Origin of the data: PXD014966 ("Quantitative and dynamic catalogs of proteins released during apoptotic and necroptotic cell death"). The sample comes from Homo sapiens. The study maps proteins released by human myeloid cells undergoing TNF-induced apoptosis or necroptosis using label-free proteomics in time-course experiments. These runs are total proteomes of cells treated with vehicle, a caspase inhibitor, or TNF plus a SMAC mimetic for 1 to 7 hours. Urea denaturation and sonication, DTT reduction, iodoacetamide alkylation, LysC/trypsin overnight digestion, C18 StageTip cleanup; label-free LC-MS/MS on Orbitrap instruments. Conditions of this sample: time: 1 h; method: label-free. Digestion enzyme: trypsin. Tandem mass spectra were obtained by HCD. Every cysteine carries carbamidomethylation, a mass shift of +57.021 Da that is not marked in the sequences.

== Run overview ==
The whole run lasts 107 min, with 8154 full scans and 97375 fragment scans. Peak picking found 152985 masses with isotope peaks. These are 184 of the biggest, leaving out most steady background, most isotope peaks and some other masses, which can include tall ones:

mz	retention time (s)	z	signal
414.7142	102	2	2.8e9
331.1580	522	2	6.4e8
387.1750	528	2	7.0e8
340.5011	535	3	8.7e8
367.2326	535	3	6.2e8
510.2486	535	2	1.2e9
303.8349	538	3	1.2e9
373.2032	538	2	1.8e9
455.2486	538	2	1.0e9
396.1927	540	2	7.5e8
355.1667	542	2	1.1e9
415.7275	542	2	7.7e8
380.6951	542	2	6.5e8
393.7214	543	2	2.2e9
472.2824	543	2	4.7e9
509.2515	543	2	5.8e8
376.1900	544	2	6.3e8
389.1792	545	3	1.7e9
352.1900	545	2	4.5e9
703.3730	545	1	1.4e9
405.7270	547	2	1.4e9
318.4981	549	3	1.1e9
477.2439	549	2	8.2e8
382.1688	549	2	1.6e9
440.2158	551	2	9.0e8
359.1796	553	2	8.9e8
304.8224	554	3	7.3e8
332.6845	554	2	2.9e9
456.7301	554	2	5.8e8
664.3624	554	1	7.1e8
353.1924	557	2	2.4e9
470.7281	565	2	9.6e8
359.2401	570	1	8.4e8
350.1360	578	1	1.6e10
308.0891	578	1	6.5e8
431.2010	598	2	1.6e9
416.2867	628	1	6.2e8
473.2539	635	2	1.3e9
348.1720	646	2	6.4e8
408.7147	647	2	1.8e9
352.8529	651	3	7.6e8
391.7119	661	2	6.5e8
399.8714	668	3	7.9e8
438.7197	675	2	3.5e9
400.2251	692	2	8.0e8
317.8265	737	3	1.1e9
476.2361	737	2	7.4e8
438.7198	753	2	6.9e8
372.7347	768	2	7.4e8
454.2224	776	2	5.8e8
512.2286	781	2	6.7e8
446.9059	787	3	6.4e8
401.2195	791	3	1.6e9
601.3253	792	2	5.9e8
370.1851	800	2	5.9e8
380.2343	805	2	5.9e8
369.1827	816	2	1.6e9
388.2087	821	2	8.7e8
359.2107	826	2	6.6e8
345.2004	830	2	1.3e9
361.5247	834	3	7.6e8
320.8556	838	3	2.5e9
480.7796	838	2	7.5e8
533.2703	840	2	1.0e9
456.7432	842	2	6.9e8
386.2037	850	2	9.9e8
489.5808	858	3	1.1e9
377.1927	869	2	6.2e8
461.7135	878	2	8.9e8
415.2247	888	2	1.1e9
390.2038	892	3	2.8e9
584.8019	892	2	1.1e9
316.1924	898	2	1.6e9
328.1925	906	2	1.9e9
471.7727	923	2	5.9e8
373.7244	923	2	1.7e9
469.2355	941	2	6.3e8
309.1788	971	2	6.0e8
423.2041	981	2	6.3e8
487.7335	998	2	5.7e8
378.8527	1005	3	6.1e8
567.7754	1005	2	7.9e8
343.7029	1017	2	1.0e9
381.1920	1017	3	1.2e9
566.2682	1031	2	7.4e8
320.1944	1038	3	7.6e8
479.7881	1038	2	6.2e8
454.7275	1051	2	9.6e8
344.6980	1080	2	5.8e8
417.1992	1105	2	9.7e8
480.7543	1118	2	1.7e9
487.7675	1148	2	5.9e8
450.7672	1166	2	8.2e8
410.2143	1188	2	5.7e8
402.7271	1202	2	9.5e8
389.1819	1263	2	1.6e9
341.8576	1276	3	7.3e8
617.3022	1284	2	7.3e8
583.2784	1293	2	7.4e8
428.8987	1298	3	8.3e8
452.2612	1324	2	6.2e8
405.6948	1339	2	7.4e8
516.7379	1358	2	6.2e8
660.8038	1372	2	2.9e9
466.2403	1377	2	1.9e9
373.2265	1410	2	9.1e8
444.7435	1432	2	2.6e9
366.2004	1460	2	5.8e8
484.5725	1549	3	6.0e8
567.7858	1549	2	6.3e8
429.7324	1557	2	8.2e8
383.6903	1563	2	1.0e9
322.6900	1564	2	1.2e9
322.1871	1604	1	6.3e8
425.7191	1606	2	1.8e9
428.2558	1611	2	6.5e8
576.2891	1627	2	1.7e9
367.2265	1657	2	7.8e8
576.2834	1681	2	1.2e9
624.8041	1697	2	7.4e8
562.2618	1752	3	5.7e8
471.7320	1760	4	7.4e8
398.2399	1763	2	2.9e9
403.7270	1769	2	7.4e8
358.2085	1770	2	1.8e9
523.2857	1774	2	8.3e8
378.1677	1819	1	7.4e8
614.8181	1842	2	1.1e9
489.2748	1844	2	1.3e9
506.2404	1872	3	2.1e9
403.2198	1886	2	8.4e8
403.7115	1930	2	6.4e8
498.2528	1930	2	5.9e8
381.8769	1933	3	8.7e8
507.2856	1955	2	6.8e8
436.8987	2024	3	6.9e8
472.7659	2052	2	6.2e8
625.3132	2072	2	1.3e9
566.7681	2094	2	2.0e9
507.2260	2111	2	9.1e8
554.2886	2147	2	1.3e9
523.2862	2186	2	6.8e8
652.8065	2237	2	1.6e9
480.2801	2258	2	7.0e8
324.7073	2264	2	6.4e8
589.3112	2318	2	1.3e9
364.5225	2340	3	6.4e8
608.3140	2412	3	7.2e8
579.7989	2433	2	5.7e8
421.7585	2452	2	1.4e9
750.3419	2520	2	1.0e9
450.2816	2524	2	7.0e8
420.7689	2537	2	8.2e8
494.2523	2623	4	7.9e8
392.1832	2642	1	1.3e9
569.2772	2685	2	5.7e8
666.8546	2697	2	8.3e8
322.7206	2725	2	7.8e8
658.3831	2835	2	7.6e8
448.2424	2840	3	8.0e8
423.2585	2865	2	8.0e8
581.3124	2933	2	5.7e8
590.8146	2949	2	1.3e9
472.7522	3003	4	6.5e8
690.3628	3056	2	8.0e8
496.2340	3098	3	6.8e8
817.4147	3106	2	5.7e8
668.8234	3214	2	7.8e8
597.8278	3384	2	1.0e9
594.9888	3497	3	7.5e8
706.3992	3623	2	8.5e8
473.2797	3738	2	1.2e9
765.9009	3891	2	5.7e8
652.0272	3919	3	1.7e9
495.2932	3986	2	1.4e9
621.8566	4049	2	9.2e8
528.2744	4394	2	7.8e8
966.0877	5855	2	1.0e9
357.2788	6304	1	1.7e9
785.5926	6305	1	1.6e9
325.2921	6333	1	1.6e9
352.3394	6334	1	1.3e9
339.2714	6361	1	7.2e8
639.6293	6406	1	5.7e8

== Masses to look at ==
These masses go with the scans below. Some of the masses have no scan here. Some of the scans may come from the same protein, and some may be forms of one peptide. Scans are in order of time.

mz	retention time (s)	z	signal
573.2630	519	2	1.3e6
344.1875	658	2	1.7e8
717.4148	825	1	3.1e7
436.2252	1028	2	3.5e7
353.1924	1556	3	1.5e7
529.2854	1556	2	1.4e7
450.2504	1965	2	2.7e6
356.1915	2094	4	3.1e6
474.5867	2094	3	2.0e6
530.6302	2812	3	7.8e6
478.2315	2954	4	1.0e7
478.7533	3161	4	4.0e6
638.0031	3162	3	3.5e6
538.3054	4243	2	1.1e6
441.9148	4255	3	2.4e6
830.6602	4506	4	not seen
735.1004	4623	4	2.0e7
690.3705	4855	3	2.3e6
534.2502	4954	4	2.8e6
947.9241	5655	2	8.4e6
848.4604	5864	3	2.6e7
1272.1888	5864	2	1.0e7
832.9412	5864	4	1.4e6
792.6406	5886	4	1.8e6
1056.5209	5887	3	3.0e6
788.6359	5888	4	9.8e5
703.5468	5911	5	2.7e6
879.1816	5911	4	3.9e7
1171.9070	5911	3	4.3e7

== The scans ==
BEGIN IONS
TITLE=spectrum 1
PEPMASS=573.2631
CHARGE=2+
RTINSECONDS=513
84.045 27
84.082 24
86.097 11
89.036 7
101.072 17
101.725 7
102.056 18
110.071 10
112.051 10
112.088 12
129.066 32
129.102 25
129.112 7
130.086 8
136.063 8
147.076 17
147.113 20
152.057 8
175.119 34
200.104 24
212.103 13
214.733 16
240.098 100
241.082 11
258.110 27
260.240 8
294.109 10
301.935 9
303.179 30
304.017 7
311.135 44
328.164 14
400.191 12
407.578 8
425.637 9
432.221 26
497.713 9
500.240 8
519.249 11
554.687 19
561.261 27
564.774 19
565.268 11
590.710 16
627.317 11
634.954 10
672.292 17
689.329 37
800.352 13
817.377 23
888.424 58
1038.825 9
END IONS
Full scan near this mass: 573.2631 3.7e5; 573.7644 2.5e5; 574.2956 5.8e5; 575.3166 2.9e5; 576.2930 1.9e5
Assigned peaks: {"240.098": "b2-H2O", "888.424": "y7", "311.135": "b3-H2O", "689.329": "y5", "175.119": "y1", "303.179": "y2", "258.110": "b2", "84.045": "imm E-H2O", "561.261": "y4", "432.221": "y3", "200.104": "internal-QA", "817.377": "y6", "102.056": "a1", "101.072": "imm Q", "672.292": "y5-NH3", "328.164": "internal-QAQ", "800.352": "y6-NH3", "400.191": "y6-H2O++", "112.088": "imm R-NH3", "241.082": "b2-NH3", "129.112": "imm R"}
Putative peptide: EQAQQEEQR
Certainty: 99%
Source protein: Transcription factor EB (TFEB, P19484)

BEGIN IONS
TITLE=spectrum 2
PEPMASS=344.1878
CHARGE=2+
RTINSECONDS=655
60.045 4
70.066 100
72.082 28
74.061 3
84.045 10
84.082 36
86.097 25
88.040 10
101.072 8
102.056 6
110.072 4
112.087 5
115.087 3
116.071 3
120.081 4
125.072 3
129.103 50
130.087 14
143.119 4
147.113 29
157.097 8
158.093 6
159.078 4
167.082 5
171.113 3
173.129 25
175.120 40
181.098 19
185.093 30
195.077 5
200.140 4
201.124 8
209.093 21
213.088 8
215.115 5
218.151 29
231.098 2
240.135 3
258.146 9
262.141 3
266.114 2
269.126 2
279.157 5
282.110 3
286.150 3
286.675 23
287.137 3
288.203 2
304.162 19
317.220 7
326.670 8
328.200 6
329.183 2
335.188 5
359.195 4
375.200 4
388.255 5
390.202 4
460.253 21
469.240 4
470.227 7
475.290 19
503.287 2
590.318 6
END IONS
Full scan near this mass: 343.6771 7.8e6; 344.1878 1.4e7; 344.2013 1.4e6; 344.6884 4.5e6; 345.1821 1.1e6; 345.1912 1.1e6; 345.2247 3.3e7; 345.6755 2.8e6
Assigned peaks: {"70.066": "imm P", "129.103": "y1-H2O", "84.082": "imm K-NH3", "185.093": "a2", "147.113": "y1", "218.151": "y2", "72.082": "imm V", "286.675": "y6++", "475.290": "y5", "130.087": "y1-NH3", "88.040": "a1", "258.146": "internal-SAV", "213.088": "b2", "201.124": "y2-NH3", "470.227": "b5", "317.220": "y3", "388.255": "y4", "195.077": "b2-H2O", "60.045": "imm S", "159.078": "internal-SA", "143.119": "internal-AV-CO", "200.140": "y2-H2O", "171.113": "internal-AV", "282.110": "b3-H2O", "240.135": "internal-SAV-H2O", "329.183": "internal-SAVA"}
Putative peptide: DPSAVAK
Certainty: 99%
Source protein: Glucose-6-phosphate isomerase (GPI, P06744)

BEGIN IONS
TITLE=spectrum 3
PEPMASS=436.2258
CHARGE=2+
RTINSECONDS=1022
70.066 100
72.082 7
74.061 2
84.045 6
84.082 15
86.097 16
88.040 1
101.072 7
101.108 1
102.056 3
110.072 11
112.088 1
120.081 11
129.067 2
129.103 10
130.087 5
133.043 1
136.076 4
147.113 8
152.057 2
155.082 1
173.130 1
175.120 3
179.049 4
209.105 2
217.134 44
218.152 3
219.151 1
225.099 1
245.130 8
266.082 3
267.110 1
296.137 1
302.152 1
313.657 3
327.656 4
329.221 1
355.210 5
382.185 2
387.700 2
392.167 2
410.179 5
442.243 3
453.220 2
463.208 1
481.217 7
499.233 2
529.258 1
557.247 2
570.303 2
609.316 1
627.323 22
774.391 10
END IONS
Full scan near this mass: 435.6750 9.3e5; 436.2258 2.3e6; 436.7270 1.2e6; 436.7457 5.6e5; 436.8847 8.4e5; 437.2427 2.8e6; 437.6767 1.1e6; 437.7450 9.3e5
Assigned peaks: {"86.097": "imm L/I", "84.082": "imm K-NH3", "110.072": "imm H", "129.103": "y1-H2O", "147.113": "y1", "130.087": "y1-NH3", "355.210": "y3", "327.656": "b6++", "218.152": "y2", "499.233": "b5-H2O", "101.108": "imm K"}
Putative peptide: SANIMHAK
Certainty: 90%
Source protein: Cytochrome P450 4F8 (CYP4F8, P98187)

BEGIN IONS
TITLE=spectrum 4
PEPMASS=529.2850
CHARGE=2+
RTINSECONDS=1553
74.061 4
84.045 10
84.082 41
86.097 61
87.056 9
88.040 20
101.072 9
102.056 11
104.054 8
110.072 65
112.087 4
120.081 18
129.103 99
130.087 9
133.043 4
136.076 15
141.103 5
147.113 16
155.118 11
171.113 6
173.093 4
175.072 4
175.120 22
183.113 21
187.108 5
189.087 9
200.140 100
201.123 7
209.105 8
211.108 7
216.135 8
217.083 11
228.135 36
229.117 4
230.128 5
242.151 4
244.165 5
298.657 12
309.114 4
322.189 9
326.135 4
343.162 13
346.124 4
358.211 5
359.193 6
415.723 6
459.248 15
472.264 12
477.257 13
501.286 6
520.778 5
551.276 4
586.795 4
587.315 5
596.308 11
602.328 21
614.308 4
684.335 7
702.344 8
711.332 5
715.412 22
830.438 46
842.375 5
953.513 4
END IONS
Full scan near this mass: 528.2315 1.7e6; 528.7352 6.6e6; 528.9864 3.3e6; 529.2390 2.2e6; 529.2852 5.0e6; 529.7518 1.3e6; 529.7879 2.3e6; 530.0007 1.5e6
Assigned peaks: {"200.140": "a2", "129.103": "y1-H2O", "86.097": "imm L/I", "830.438": "y7", "84.082": "imm K-NH3", "228.135": "b2", "715.412": "y6", "602.328": "y5", "183.113": "internal-IS-H2O", "88.040": "imm D", "147.113": "y1", "343.162": "b3", "472.264": "y8++", "130.087": "y1-NH3", "87.056": "a1", "211.108": "b2-NH3", "201.123": "internal-IS", "359.193": "y3", "415.723": "y7++", "358.211": "y6++", "520.778": "prec-NH3++", "112.087": "imm R-NH3", "326.135": "b3-NH3", "229.117": "internal-LD"}
Putative peptide: NLDISRPDK
Certainty: 99%
Source protein: Dolichyl-diphosphooligosaccharide--protein glycosyltransferase subunit STT3A (STT3A, P46977)

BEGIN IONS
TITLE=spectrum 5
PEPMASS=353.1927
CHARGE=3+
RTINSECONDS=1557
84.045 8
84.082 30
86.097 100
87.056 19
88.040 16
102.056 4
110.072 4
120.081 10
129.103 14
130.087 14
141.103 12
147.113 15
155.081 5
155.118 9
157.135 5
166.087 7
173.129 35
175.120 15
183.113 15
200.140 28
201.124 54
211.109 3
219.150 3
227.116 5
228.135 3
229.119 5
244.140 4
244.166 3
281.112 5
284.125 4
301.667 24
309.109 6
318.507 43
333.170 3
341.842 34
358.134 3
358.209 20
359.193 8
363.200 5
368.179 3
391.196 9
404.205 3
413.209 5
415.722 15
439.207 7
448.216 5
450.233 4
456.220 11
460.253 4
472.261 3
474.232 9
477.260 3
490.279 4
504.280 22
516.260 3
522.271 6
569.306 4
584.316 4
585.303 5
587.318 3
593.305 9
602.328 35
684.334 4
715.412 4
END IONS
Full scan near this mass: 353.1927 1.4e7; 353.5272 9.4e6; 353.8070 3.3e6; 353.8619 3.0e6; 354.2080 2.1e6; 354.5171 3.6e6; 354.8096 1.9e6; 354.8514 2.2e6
Same neutral mass as scan 4, at another charge and at about the same time. Recurring here: that scan's b2, y1, y3, y5, y6, y6++, y7++ and y8++.
Assigned peaks: {"86.097": "imm L/I", "602.328": "y5", "84.082": "imm K-NH3", "200.140": "a2", "301.667": "y5++", "358.209": "y6++", "87.056": "a1", "88.040": "imm D", "415.722": "y7++", "147.113": "y1", "130.087": "y1-NH3", "129.103": "y1-H2O", "456.220": "internal-SRPD", "359.193": "y3", "585.303": "y5-NH3", "584.316": "y5-H2O", "715.412": "y6", "228.135": "b2", "472.261": "y8++", "211.109": "b2-NH3"}
Putative peptide: NLDISRPDK
Certainty: 99%
Source protein: Dolichyl-diphosphooligosaccharide--protein glycosyltransferase subunit STT3A (STT3A, P46977)

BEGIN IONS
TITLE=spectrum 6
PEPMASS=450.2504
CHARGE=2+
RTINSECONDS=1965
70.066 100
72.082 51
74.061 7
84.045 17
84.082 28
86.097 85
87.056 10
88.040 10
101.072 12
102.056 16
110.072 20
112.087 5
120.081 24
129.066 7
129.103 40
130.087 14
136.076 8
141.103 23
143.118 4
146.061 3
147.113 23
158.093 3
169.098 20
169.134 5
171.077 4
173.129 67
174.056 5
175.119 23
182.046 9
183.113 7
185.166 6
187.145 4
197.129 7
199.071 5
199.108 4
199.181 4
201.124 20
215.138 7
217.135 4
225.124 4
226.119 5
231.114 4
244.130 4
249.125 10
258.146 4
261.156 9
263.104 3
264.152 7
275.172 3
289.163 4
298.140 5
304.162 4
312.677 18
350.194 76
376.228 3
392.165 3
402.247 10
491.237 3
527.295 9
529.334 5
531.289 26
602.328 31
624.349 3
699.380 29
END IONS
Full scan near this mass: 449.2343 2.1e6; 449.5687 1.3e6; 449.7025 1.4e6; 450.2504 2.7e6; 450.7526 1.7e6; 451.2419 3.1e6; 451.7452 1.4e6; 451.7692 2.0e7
Assigned peaks: {"70.066": "imm P", "86.097": "imm L/I", "350.194": "y6++", "173.129": "a2", "602.328": "y5", "699.380": "y6", "531.289": "y4", "175.119": "y1", "141.103": "internal-PA-CO", "201.124": "b2", "169.098": "internal-PA", "84.045": "imm E-H2O", "102.056": "imm E", "402.247": "y3", "87.056": "imm N", "183.113": "b2-H2O", "298.140": "internal-PAE", "112.087": "imm R-NH3", "289.163": "y2", "158.093": "y1-NH3"}
Putative peptide: SLPAEINR
Certainty: 99%
Source protein: Leucine-rich repeat-containing protein 40 (LRRC40, Q9H9A6)

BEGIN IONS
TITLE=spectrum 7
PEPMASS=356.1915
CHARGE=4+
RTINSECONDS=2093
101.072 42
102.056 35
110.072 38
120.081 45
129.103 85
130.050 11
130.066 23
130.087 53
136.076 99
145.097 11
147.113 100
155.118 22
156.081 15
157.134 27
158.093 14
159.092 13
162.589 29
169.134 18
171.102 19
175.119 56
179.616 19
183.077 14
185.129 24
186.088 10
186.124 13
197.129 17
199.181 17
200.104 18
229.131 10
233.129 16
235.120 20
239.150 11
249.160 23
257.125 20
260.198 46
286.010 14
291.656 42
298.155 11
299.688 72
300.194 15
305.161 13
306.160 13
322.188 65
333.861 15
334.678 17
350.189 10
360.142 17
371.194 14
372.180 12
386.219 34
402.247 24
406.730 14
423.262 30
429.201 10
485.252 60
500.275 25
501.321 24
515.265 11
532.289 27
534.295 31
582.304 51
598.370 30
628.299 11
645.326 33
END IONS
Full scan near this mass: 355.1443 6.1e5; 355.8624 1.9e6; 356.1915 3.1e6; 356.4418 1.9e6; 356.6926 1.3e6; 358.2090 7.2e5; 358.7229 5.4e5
Assigned peaks: {"136.076": "imm Y", "322.188": "y2", "485.252": "y3", "175.119": "y1", "582.304": "y4", "120.081": "imm F", "101.072": "imm Q", "291.656": "y4++", "110.072": "imm H", "157.134": "a2", "185.129": "b2", "371.194": "b7++", "158.093": "y1-NH3", "305.161": "y2-NH3", "372.180": "internal-PHH", "429.201": "internal-PHHG"}
Putative peptide: IAQPHHGVPYFR
Certainty: 99%
Source protein: Disks large-associated protein 5 (DLGAP5, Q15398)

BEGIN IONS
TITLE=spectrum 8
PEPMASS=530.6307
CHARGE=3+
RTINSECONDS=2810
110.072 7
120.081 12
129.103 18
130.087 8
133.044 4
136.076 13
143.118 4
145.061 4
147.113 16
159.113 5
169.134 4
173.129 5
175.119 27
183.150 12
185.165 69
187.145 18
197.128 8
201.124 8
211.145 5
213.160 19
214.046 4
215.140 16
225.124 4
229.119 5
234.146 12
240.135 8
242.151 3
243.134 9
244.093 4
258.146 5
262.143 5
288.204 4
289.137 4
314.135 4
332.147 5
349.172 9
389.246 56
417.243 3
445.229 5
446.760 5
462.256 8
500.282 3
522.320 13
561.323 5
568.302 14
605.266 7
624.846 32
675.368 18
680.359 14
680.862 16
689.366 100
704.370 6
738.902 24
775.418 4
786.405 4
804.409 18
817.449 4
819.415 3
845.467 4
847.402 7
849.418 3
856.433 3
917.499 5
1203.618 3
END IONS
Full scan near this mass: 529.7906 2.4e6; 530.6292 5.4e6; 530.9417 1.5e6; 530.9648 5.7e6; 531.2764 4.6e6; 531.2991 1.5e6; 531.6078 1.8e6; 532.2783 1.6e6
Assigned peaks: {"689.366": "y11++", "185.165": "a2", "389.246": "y6++", "624.846": "y10++", "175.119": "y1", "738.902": "y12++", "213.160": "b2", "215.140": "internal-EL-CO", "568.302": "y9++", "680.359": "b6-H2O", "522.320": "y4", "243.134": "internal-EL", "201.124": "internal-VE-CO", "110.072": "imm H", "446.760": "y7++", "229.119": "internal-VE", "244.093": "internal-NE", "288.204": "y2", "225.124": "internal-EL-H2O"}
Putative peptide: LVELNEDVRPHIR
Certainty: 99%
Source protein: CTD small phosphatase-like protein 2 (CTDSPL2, Q05D32)

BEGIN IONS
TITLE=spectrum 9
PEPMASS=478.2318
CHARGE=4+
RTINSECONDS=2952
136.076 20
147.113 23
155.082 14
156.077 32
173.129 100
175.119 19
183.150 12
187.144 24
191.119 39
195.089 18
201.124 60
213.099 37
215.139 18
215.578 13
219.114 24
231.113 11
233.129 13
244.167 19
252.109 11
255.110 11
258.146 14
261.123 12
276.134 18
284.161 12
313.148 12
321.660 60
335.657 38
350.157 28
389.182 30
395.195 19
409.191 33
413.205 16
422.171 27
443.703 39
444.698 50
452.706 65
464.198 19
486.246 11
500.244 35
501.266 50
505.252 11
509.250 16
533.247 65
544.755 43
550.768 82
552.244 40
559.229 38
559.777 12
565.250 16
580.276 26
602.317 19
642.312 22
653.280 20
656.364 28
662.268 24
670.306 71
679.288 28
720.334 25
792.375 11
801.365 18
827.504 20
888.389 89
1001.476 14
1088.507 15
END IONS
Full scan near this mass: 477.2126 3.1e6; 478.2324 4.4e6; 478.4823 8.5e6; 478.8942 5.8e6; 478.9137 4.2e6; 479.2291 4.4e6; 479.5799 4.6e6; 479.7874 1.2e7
Assigned peaks: {"550.768": "b9-H2O++", "670.306": "b5", "452.706": "b7++", "533.247": "b4", "443.703": "b7-H2O++", "335.657": "b5++", "213.099": "y2", "500.244": "b8-H2O++", "409.191": "b6++", "156.077": "y1", "679.288": "y6", "350.157": "y3", "662.268": "y6-NH3", "642.312": "a5", "653.280": "b5-NH3", "464.198": "y4", "195.089": "y2-H2O", "509.250": "b8++", "565.250": "y5", "559.777": "b9++", "255.110": "b2-NH3", "792.375": "y7", "505.252": "a4"}
Putative peptide: DRFNHFSLTLNTNHGH
Certainty: 99%
Source protein: Glucose-6-phosphate isomerase (GPI, P06744)

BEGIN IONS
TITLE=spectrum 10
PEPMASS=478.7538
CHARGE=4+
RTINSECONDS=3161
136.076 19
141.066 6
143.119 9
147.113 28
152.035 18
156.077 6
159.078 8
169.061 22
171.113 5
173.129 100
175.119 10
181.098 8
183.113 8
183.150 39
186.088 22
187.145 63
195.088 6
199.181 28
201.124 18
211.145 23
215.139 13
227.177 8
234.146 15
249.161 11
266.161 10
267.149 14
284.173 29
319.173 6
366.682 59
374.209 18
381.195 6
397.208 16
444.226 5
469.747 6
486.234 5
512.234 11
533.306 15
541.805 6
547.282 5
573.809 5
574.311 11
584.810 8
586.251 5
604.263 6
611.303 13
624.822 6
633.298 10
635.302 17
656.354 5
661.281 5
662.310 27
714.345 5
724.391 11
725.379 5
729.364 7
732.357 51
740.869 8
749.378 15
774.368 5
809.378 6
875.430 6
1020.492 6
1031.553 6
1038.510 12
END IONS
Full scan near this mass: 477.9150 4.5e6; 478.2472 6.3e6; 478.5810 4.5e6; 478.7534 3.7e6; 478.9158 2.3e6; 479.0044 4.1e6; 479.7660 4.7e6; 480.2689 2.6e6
Assigned peaks: {"173.129": "a2", "147.113": "y1", "136.076": "imm Y", "201.124": "b2", "397.208": "y3", "749.378": "y13++", "234.146": "y2", "611.303": "y5", "512.234": "y4", "724.391": "y6", "584.810": "y10++", "183.113": "b2-H2O", "740.869": "y13-NH3++", "1031.553": "y9"}
Putative peptide: SLTLNTNHGHILVDYSK
Certainty: 99%
Source protein: Glucose-6-phosphate isomerase (GPI, P06744)

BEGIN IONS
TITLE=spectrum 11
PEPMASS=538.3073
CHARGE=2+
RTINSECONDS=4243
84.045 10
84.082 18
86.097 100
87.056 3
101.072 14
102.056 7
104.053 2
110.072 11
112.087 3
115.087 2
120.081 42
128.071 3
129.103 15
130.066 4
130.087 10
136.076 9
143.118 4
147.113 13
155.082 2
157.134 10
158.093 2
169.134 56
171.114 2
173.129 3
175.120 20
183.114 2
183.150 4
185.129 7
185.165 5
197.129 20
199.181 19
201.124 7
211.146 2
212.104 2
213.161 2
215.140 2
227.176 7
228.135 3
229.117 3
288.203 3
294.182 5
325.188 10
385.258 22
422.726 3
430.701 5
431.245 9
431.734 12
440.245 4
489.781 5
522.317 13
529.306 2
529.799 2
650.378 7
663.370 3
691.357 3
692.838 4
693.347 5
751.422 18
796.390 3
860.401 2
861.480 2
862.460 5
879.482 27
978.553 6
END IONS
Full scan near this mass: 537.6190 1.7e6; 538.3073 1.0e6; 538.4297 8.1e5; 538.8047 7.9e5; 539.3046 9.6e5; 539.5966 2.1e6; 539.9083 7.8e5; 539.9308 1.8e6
Assigned peaks: {"86.097": "imm L/I", "169.134": "a2", "879.482": "y7", "385.258": "y3", "197.129": "b2", "175.120": "y1", "751.422": "y6", "101.072": "imm Q", "522.317": "y4", "431.734": "y7-NH3++", "110.072": "imm H", "325.188": "b3", "84.045": "imm Q-NH3", "650.378": "y5", "978.553": "y8", "489.781": "y8++", "862.460": "y7-NH3", "183.150": "internal-PI-CO", "440.245": "y7++", "288.203": "y2", "228.135": "internal-VQ", "112.087": "imm R-NH3", "691.357": "b6", "861.480": "y7-H2O", "211.146": "internal-PI", "529.306": "prec-H2O++", "158.093": "y1-NH3"}
Putative peptide: PVQTQHPIR
Certainty: 90%
Source protein: Glucose-6-phosphate isomerase (GPI, P06744)

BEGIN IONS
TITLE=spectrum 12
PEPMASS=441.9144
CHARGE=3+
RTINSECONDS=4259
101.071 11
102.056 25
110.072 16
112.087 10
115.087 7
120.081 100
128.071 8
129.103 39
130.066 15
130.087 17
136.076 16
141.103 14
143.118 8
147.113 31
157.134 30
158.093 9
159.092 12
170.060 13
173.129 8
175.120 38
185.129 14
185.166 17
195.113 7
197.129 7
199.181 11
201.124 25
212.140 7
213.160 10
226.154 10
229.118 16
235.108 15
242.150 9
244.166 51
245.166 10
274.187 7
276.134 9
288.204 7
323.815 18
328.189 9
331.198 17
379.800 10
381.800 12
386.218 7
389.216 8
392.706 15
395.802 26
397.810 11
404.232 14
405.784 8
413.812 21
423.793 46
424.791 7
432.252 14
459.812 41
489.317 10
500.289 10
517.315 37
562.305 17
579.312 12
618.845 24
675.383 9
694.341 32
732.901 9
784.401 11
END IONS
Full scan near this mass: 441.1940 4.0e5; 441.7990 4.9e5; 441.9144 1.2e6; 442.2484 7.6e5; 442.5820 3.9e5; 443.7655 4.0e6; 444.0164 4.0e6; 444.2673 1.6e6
Assigned peaks: {"120.081": "imm F", "244.166": "y2", "129.103": "y1-H2O", "517.315": "b4", "694.341": "y6", "147.113": "y1", "331.198": "y3", "130.087": "y1-NH3", "404.232": "b3", "432.252": "y4", "579.312": "y5", "101.071": "imm Q", "226.154": "y2-H2O", "489.317": "a4", "500.289": "b4-NH3", "386.218": "b3-H2O"}
Putative peptide: KFQILDFTSPK
Certainty: 99%
Source protein: Large ribosomal subunit protein uL1m (MRPL1, Q9BYD6)

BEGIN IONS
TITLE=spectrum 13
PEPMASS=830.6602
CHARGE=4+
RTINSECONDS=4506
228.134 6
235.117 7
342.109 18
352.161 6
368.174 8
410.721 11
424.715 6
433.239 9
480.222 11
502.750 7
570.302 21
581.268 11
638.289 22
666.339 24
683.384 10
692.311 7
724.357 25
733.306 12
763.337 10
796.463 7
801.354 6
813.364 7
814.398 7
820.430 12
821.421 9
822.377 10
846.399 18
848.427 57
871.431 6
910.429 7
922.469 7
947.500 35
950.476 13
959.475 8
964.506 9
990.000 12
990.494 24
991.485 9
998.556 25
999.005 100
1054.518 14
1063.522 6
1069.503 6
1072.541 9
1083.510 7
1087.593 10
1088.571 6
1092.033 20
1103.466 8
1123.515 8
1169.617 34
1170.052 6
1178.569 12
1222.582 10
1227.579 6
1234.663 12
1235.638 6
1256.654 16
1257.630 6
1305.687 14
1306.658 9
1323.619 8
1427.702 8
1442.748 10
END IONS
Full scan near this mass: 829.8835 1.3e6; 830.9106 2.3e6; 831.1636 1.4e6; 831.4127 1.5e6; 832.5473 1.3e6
Assigned peaks: {"999.005": "y18++", "848.427": "b8", "947.500": "b9", "990.494": "y18-NH3++", "666.339": "y18+++", "638.289": "b6", "570.302": "y5", "1092.033": "y20++", "1305.687": "y11", "1054.518": "y19-H2O++", "950.476": "y17++", "1234.663": "y10", "820.430": "a8", "990.000": "y18-H2O++", "1178.569": "y21-NH3++", "581.268": "b5", "480.222": "b4", "683.384": "y6", "1442.748": "y12", "1087.593": "y9", "433.239": "y4", "368.174": "b7++", "1323.619": "b12", "1083.510": "y20-NH3++", "796.463": "y7", "871.431": "y15++", "424.715": "b8++", "1063.522": "y19++", "352.161": "b3"}
Putative peptide: VDHQTGPIVW[Trp->Kynurenin]GEPGTNGQHAFYQLIHQGTK
Certainty: 90%
Source protein: Glucose-6-phosphate isomerase (GPI, P06744)

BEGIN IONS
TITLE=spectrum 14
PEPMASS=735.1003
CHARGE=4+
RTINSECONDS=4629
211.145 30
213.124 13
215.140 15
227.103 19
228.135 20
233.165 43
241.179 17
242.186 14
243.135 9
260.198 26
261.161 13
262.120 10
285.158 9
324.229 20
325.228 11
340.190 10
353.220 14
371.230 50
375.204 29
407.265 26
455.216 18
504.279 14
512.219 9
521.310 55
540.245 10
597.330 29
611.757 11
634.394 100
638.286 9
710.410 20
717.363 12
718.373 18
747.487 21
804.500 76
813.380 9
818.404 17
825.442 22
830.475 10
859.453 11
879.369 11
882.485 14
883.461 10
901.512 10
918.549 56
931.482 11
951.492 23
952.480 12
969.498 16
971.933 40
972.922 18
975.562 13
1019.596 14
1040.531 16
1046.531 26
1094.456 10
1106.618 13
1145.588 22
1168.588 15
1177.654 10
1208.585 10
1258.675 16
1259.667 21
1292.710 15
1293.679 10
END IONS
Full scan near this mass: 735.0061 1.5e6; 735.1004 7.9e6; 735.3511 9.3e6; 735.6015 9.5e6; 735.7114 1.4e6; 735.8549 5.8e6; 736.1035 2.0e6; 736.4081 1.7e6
Assigned peaks: none
Putative peptide: no confident match

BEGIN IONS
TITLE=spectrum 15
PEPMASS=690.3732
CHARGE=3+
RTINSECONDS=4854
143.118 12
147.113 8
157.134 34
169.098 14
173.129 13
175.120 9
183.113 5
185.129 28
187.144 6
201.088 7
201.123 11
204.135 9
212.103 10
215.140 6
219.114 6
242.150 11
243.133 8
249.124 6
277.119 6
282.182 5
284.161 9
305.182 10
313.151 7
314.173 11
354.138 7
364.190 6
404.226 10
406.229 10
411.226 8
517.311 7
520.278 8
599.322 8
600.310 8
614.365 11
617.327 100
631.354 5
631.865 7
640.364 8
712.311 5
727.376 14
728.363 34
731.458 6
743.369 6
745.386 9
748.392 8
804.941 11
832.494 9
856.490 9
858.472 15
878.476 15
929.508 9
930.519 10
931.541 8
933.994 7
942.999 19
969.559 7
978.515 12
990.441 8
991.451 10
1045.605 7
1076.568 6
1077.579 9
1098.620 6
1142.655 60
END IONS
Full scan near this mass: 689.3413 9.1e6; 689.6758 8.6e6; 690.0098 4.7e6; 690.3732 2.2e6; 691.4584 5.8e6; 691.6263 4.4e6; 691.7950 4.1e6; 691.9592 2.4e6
Assigned peaks: {"1142.655": "y11", "157.134": "a2", "185.129": "b2", "942.999": "y17++", "878.476": "y16++", "978.515": "y18++", "314.173": "b3", "804.941": "y15++", "404.226": "y4", "832.494": "y8", "175.120": "y1", "640.364": "y12++", "748.392": "y14++", "933.994": "y17-H2O++", "517.311": "y5", "1045.605": "y10", "631.354": "y12-H2O++"}
Putative peptide: LAEFLSEHPNVTLTISAAR
Certainty: 99%
Source protein: DNA dC->dU-editing enzyme APOBEC-3B (APOBEC3B, Q9UH17)
Probable second peptide in the scan: VTTMDAELEFAIQPNTTGK, charge 3, m/z 689.34; its peaks: y1 147.113, b2 201.123, y2 204.135, y3 305.182, y4 406.229, y6 617.327, y7 745.386, y8 858.472, y9 929.508, b9 990.441

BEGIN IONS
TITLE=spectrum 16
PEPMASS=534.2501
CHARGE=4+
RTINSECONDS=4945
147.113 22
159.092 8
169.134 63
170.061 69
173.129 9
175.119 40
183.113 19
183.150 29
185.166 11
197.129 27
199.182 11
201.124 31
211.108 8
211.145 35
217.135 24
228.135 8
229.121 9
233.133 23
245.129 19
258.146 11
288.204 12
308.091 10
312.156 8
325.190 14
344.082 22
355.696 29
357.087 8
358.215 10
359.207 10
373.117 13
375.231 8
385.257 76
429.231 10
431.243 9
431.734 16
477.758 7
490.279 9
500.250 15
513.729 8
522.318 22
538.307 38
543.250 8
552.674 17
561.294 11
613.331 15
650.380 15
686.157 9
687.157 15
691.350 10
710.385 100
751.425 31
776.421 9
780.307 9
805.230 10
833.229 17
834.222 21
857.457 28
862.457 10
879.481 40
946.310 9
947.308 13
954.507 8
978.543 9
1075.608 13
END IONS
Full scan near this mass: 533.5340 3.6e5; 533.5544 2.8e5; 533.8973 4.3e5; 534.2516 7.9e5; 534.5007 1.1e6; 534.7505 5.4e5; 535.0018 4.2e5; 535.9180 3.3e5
Compared with scan 11, this peptide measures about 1058.37 Da heavier. Recurring here: scan 11's y1, y2, y3, y4, y5, y6, y7 and y8.
Assigned peaks: {"385.257": "y3", "175.119": "y1", "879.481": "y7", "538.307": "y9++", "751.425": "y6", "197.129": "b2-CH4SO", "233.133": "a2", "522.318": "y4", "833.229": "b6", "431.734": "y7-NH3++", "650.380": "y5", "325.190": "internal-PVQ", "1075.608": "y9", "288.204": "y2", "862.457": "y7-NH3", "359.207": "y9+++", "805.230": "a6", "946.310": "b7", "978.543": "y8", "686.157": "b5", "431.243": "y7-H2O++"}
Putative peptide: M[Oxidation]IPCDFLIPVQTQHPIR, carrying an iron(III) ion in place of three protons (+52.911 Da) at an undetermined site
Certainty: 90%
Source protein: Glucose-6-phosphate isomerase (GPI, P06744)

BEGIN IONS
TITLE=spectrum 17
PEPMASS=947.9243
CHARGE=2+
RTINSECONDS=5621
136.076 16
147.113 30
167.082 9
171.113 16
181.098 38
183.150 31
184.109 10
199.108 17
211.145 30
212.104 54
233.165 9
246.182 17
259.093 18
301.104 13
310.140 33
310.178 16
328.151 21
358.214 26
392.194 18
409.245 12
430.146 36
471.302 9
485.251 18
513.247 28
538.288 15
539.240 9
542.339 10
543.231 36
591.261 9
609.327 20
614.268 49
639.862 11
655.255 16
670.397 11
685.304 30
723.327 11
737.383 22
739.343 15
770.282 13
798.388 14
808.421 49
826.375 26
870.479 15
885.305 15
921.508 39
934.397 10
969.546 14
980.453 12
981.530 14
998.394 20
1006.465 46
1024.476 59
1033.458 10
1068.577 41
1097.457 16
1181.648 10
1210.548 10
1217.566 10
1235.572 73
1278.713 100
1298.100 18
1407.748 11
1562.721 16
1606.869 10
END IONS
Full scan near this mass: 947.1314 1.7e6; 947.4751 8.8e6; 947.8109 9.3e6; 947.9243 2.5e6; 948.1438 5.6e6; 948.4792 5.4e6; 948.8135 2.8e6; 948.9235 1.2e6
Assigned peaks: none
Putative peptide: unassigned

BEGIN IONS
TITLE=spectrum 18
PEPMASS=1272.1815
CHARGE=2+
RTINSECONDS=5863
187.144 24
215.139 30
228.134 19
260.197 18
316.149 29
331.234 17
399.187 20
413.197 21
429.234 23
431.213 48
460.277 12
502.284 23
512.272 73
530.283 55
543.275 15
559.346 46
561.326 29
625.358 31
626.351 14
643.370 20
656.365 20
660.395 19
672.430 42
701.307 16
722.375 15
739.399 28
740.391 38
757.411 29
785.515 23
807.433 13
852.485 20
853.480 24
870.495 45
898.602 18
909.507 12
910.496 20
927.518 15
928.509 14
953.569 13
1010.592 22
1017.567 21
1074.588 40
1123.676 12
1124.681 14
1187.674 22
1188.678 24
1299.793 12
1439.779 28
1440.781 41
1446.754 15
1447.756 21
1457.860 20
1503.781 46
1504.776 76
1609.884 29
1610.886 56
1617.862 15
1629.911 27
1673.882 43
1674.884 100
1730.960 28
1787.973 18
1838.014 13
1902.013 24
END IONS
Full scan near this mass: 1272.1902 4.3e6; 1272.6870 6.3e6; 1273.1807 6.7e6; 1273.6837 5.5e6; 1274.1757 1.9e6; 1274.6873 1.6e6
Assigned peaks: {"1504.776": "y15 M+1", "512.272": "b5-H2O", "1610.886": "y17-CH4SO M+1", "530.283": "b5", "431.213": "b4", "1503.781": "y15", "870.495": "b8", "1673.882": "y17", "1440.781": "y15-CH4SO M+1", "1074.588": "y10", "740.391": "b7-NH3", "625.358": "b6-H2O", "215.139": "b2", "316.149": "internal-TDV", "1609.884": "y17-CH4SO", "561.326": "y5", "757.411": "b7", "739.399": "b7-H2O", "1439.779": "y15-CH4SO", "1188.678": "y11 M+1", "187.144": "a2", "429.234": "internal-ITDV", "502.284": "a5", "1010.592": "y10-CH4SO", "1187.674": "y11", "1447.756": "y14 M+1", "1017.567": "y9", "910.496": "b9-NH3", "852.485": "b8-H2O", "643.370": "b6", "228.134": "internal-IN", "660.395": "y6", "260.197": "y2", "331.234": "y3", "927.518": "b9", "1446.754": "y14", "1124.681": "y11-CH4SO M+1", "807.433": "y7", "953.569": "y9-CH4SO", "1123.676": "y11-CH4SO", "460.277": "y4", "909.507": "b9-H2O"}
Putative peptide: TITDVINIGIGGSDLGPLM[Oxidation]VTEALK
Certainty: 99%
Source protein: Glucose-6-phosphate isomerase (GPI, P06744)

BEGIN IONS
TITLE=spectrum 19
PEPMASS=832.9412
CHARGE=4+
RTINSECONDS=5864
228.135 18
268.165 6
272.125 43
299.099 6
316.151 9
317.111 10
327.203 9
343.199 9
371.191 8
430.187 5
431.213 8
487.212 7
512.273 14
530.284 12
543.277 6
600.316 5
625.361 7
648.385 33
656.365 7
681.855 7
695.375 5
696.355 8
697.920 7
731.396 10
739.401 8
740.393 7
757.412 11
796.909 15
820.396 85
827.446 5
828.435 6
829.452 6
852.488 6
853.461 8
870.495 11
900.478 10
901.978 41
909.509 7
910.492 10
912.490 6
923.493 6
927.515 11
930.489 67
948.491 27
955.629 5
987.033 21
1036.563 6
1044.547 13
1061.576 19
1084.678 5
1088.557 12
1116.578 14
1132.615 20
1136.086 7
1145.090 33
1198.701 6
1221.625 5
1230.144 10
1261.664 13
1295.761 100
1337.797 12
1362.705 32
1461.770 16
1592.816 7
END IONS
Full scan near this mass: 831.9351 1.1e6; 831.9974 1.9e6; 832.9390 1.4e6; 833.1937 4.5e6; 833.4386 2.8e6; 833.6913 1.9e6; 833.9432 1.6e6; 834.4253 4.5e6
Compared with scan 18, this peptide measures about 785.39 Da heavier. Shared peaks include scan 18's b4, b5, b7, b8 and b9. Moved by the same mass: scan 18's y7 to 1592.816 (y15 here).
Assigned peaks: {"820.396": "y8", "930.489": "y18++", "901.978": "y17++", "1145.090": "y23++", "1362.705": "y13", "948.491": "y9", "987.033": "y19++", "1132.615": "y11", "1061.576": "y10", "228.135": "internal-IN", "1461.770": "y14", "796.909": "y15++", "512.273": "b5-H2O", "1116.578": "y22++", "1044.547": "y20++", "1261.664": "y12", "530.284": "b5", "870.495": "b8", "757.412": "b7", "927.515": "b9", "731.396": "y14++", "1230.144": "y25++", "910.492": "b9-NH3", "317.111": "internal-GGSD", "316.151": "internal-TDV", "327.203": "internal-VIN", "853.461": "y16++", "739.401": "b7-H2O", "431.213": "b4", "1592.816": "y15", "625.361": "b6-H2O", "681.855": "y13++", "909.509": "b9-H2O", "740.393": "b7-NH3", "1136.086": "y23-H2O++", "268.165": "internal-LGP", "852.488": "b8-H2O", "828.435": "prec-H2O++++", "1221.625": "y25-NH3++"}
Putative peptide: TITDVINIGIGGSDLGPLMVTEALKPYSSGGPR
Certainty: 99%
Source protein: Glucose-6-phosphate isomerase (GPI, P06744)

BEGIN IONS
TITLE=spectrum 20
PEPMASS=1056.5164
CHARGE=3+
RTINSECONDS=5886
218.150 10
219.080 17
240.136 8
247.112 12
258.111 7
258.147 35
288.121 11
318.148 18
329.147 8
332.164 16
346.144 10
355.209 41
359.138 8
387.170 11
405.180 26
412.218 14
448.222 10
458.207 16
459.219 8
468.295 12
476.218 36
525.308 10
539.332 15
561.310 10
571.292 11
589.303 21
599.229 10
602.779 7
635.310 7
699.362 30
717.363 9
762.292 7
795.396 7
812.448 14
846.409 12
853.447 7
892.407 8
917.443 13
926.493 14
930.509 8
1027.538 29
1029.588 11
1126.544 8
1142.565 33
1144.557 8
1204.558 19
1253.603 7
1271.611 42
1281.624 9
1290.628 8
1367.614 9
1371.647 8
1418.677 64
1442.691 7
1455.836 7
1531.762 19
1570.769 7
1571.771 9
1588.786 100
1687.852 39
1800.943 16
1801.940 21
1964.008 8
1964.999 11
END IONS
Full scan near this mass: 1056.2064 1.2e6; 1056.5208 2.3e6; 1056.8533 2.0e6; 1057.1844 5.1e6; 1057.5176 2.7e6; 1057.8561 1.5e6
Assigned peaks: {"1588.786": "y14", "1418.677": "y12", "1271.611": "y11", "355.209": "y3", "1687.852": "y15", "476.218": "b5", "258.147": "b3", "1142.565": "y10", "699.362": "y6", "1027.538": "y9", "405.180": "b4", "589.303": "b6", "1801.940": "y16 M+1", "1204.558": "b12", "1531.762": "y13", "318.148": "internal-AVM[Oxidation]", "219.080": "internal-M[Oxidation]A", "1800.943": "y16", "458.207": "b5-H2O", "332.164": "internal-M[Oxidation]AL", "539.332": "y5", "812.448": "y7", "412.218": "b5-CH4SO", "926.493": "y8", "917.443": "b9", "846.409": "b8", "468.295": "y4", "247.112": "internal-VM[Oxidation]", "288.121": "internal-EAS", "1964.999": "y17 M+1", "571.292": "b6-H2O", "387.170": "b4-H2O", "218.150": "y2", "561.310": "a6", "448.222": "a5", "525.308": "b6-CH4SO", "717.363": "b7", "1571.771": "y14-NH3", "1281.624": "y23-NH3++", "1367.614": "b13", "240.136": "b3-H2O", "329.147": "internal-QEA", "1964.008": "y17", "1570.769": "y14-H2O", "1253.603": "y11-H2O", "258.111": "internal-QE", "853.447": "b9-CH4SO"}
Putative peptide: SAVM[Oxidation]ALQEASEAYLVGLFEDTNLCAIHAK
Certainty: 99%
Source protein: Histone H3.2 (H3C15, Q71DI3)

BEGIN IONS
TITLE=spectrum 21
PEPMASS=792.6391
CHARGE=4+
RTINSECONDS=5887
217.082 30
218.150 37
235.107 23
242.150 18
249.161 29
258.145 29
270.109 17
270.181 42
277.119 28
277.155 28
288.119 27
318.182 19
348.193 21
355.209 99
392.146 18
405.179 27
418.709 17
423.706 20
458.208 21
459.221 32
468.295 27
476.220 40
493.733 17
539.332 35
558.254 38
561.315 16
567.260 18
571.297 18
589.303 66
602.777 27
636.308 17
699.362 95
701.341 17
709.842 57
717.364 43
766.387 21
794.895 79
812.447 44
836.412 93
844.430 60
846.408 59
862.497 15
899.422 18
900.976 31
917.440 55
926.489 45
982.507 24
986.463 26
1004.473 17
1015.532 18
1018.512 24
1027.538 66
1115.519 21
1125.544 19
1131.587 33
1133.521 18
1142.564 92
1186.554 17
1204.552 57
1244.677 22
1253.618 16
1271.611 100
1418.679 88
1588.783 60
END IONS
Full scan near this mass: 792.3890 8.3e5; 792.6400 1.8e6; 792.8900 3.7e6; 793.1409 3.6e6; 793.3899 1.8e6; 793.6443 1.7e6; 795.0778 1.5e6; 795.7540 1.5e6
The same neutral mass as scan 20, in a different charge state and at about the same time. Shared peaks include scan 20's y6, y7, y8, y9, y10, y11, y12 and y14.
Assigned peaks: {"1271.611": "y11", "355.209": "y3", "699.362": "y6", "1142.564": "y10", "1418.679": "y12", "794.895": "y14++", "1027.538": "y9", "589.303": "b6", "1588.783": "y14", "844.430": "y15++", "846.408": "b8", "709.842": "y12++", "1204.552": "b12", "917.440": "b9", "926.489": "y8", "812.447": "y7", "717.364": "b7", "270.181": "internal-LVG", "476.220": "b5", "218.150": "y2", "539.332": "y5", "900.976": "y16++", "217.082": "internal-SE", "258.145": "b3", "249.161": "internal-YL-CO", "277.119": "internal-FE", "277.155": "internal-YL", "405.179": "b4", "288.119": "internal-EAS", "468.295": "y4", "986.463": "b10-H2O", "982.507": "y17++", "235.107": "internal-AY", "348.193": "internal-AYL", "766.387": "y13++", "458.208": "b5-H2O", "318.182": "internal-GLF", "1125.544": "y10-NH3", "1133.521": "b11", "392.146": "internal-FED", "242.150": "internal-LQ", "571.297": "b6-H2O", "1004.473": "b10", "1186.554": "b12-H2O", "270.109": "internal-EAS-H2O", "636.308": "y11++"}
Putative peptide: SAVM[Oxidation]ALQEASEAYLVGLFEDTNLCAIHAK
Certainty: 99%
Source protein: Histone H3.2 (H3C15, Q71DI3)

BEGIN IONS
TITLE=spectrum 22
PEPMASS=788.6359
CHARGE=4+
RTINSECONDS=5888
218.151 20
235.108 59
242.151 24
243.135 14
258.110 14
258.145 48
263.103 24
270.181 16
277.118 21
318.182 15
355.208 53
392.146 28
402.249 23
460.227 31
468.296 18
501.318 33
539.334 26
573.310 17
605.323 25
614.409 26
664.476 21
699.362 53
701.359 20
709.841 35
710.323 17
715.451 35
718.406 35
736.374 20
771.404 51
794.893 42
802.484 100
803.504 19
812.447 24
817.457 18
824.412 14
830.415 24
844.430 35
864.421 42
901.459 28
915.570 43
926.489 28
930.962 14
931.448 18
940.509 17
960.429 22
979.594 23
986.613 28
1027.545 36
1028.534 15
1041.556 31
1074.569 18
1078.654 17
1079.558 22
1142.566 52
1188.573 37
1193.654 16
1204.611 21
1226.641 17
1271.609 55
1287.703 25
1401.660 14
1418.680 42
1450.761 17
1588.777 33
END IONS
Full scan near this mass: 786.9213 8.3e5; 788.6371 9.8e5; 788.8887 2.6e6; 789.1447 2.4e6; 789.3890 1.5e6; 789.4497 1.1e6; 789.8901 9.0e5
Compared with scan 21, the neutral mass is about 16.01 Da lighter. Recurring here: scan 21's y9, y10, y11, y12, y12++, y14, y14++ and y15++. Shifted by that mass: that scan's b7 to 701.359.
Assigned peaks: {"235.108": "internal-AY", "1271.609": "y11", "699.362": "y6", "355.208": "y3", "1142.566": "y10", "258.145": "b3", "1418.680": "y12", "794.893": "y14++", "1188.573": "b12", "1027.545": "y9", "709.841": "y12++", "844.430": "y15++", "1588.777": "y14", "460.227": "b5", "926.489": "y8", "901.459": "b9", "392.146": "internal-FED", "539.334": "y5", "812.447": "y7", "242.151": "internal-LQ", "830.415": "b8", "277.118": "internal-FE", "218.151": "y2", "701.359": "b7", "468.296": "y4", "573.310": "b6", "270.181": "internal-LVG", "318.182": "internal-GLF", "1401.660": "y12-NH3", "258.110": "internal-QE"}
Putative peptide: SAVMALQEASEAYLVGLFEDTNLCAIHAK
Certainty: 90%
Source protein: Histone H3.2 (H3C15, Q71DI3)

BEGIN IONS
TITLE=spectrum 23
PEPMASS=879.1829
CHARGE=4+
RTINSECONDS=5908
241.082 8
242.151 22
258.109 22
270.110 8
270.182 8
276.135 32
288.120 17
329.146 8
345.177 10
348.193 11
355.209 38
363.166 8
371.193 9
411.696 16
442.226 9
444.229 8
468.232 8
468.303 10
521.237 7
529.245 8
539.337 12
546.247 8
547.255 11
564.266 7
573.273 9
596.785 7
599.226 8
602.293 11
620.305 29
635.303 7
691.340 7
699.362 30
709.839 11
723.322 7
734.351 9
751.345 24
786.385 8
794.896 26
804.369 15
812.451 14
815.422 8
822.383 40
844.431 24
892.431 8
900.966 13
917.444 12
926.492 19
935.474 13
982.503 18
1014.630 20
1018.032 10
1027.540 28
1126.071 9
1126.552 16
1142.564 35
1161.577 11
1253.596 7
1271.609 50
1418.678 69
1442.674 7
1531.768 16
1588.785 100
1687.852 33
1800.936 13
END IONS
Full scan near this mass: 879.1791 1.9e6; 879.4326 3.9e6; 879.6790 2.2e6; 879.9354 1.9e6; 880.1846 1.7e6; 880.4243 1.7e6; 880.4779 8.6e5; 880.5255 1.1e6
Compared with scan 22, the neutral mass is about 362.19 Da heavier. Recurring here: that scan's y9, y10, y11, y12, y12++, y14, y14++ and y15++.
Assigned peaks: {"1588.785": "y14", "1418.678": "y12", "1271.609": "y11", "822.383": "b8", "355.209": "y3", "1142.564": "y10", "1687.852": "y15", "276.135": "b2", "699.362": "y6", "620.305": "b6", "1027.540": "y9", "794.896": "y14++", "844.431": "y15++", "751.345": "b7", "258.109": "internal-QE", "242.151": "internal-LQ", "926.492": "y8", "982.503": "y17++", "288.120": "internal-EAS", "1531.768": "y13", "804.369": "b8-H2O", "812.451": "y7", "935.474": "b9", "1800.936": "y16", "900.966": "y16++", "539.337": "y5", "1161.577": "y21++", "348.193": "internal-AYL", "709.839": "y12++", "602.293": "b6-H2O", "345.177": "internal-SSAV", "1018.032": "y18++", "371.193": "internal-LQE", "270.110": "internal-EAS-H2O", "270.182": "internal-LVG", "329.146": "internal-QEA", "786.385": "y14-NH3++", "363.166": "b3", "444.229": "internal-MALQ", "521.237": "b5", "1253.596": "y11-H2O"}
Putative peptide: FQSSAVMALQEASEAYLVGLFEDTNLCAIHAK
Certainty: 99%
Source protein: Histone H3.2 (H3C15, Q71DI3)

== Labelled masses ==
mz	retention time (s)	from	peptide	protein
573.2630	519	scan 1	EQAQQEEQR	TFEB
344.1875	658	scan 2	DPSAVAK	GPI
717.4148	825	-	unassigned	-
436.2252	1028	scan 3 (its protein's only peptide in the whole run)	SANIMHAK	CYP4F8 (rests on one peptide)
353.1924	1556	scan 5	NLDISRPDK	STT3A
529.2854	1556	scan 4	NLDISRPDK	STT3A
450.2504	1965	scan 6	SLPAEINR	LRRC40
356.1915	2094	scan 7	IAQPHHGVPYFR	DLGAP5
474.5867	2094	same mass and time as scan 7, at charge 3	IAQPHHGVPYFR	DLGAP5
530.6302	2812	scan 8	LVELNEDVRPHIR	CTDSPL2
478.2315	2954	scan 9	DRFNHFSLTLNTNHGH	GPI
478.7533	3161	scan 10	SLTLNTNHGHILVDYSK	GPI
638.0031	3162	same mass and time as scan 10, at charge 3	SLTLNTNHGHILVDYSK	GPI
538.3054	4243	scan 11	PVQTQHPIR	GPI
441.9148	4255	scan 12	KFQILDFTSPK	MRPL1
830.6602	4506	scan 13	VDHQTGPIVW[Trp->Kynurenin]GEPGTNGQHAFYQLIHQGTK	GPI
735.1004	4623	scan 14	unassigned	-
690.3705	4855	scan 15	LAEFLSEHPNVTLTISAAR	APOBEC3B
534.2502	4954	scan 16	M[Oxidation]IPCDFLIPVQTQHPIR with an iron(III) ion in place of three protons (+52.911 Da) (unlocalised)	GPI
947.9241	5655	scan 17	unassigned	-
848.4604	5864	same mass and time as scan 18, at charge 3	TITDVINIGIGGSDLGPLM[Oxidation]VTEALK	GPI
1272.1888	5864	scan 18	TITDVINIGIGGSDLGPLM[Oxidation]VTEALK	GPI
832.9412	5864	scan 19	TITDVINIGIGGSDLGPLMVTEALKPYSSGGPR	GPI
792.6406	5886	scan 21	SAVM[Oxidation]ALQEASEAYLVGLFEDTNLCAIHAK	H3C15
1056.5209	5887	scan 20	SAVM[Oxidation]ALQEASEAYLVGLFEDTNLCAIHAK	H3C15
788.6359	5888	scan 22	SAVMALQEASEAYLVGLFEDTNLCAIHAK	H3C15
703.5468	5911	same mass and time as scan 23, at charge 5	FQSSAVMALQEASEAYLVGLFEDTNLCAIHAK	H3C15
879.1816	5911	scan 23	FQSSAVMALQEASEAYLVGLFEDTNLCAIHAK	H3C15
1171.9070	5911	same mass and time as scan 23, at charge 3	FQSSAVMALQEASEAYLVGLFEDTNLCAIHAK	H3C15

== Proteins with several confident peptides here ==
- Scans 2, 9, 10, 11, 13, 16, 18 and 19: 8 peptides of Glucose-6-phosphate isomerase (GPI, P06744). These scans cover residues 35-57, 148-180, 235-241 and 371-417 of its 558 residues.
- Scans 20, 21, 22 and 23: 2 peptides of Histone H3.2 (H3C15, Q71DI3). These scans cover residues 85-116 of its 136 residues.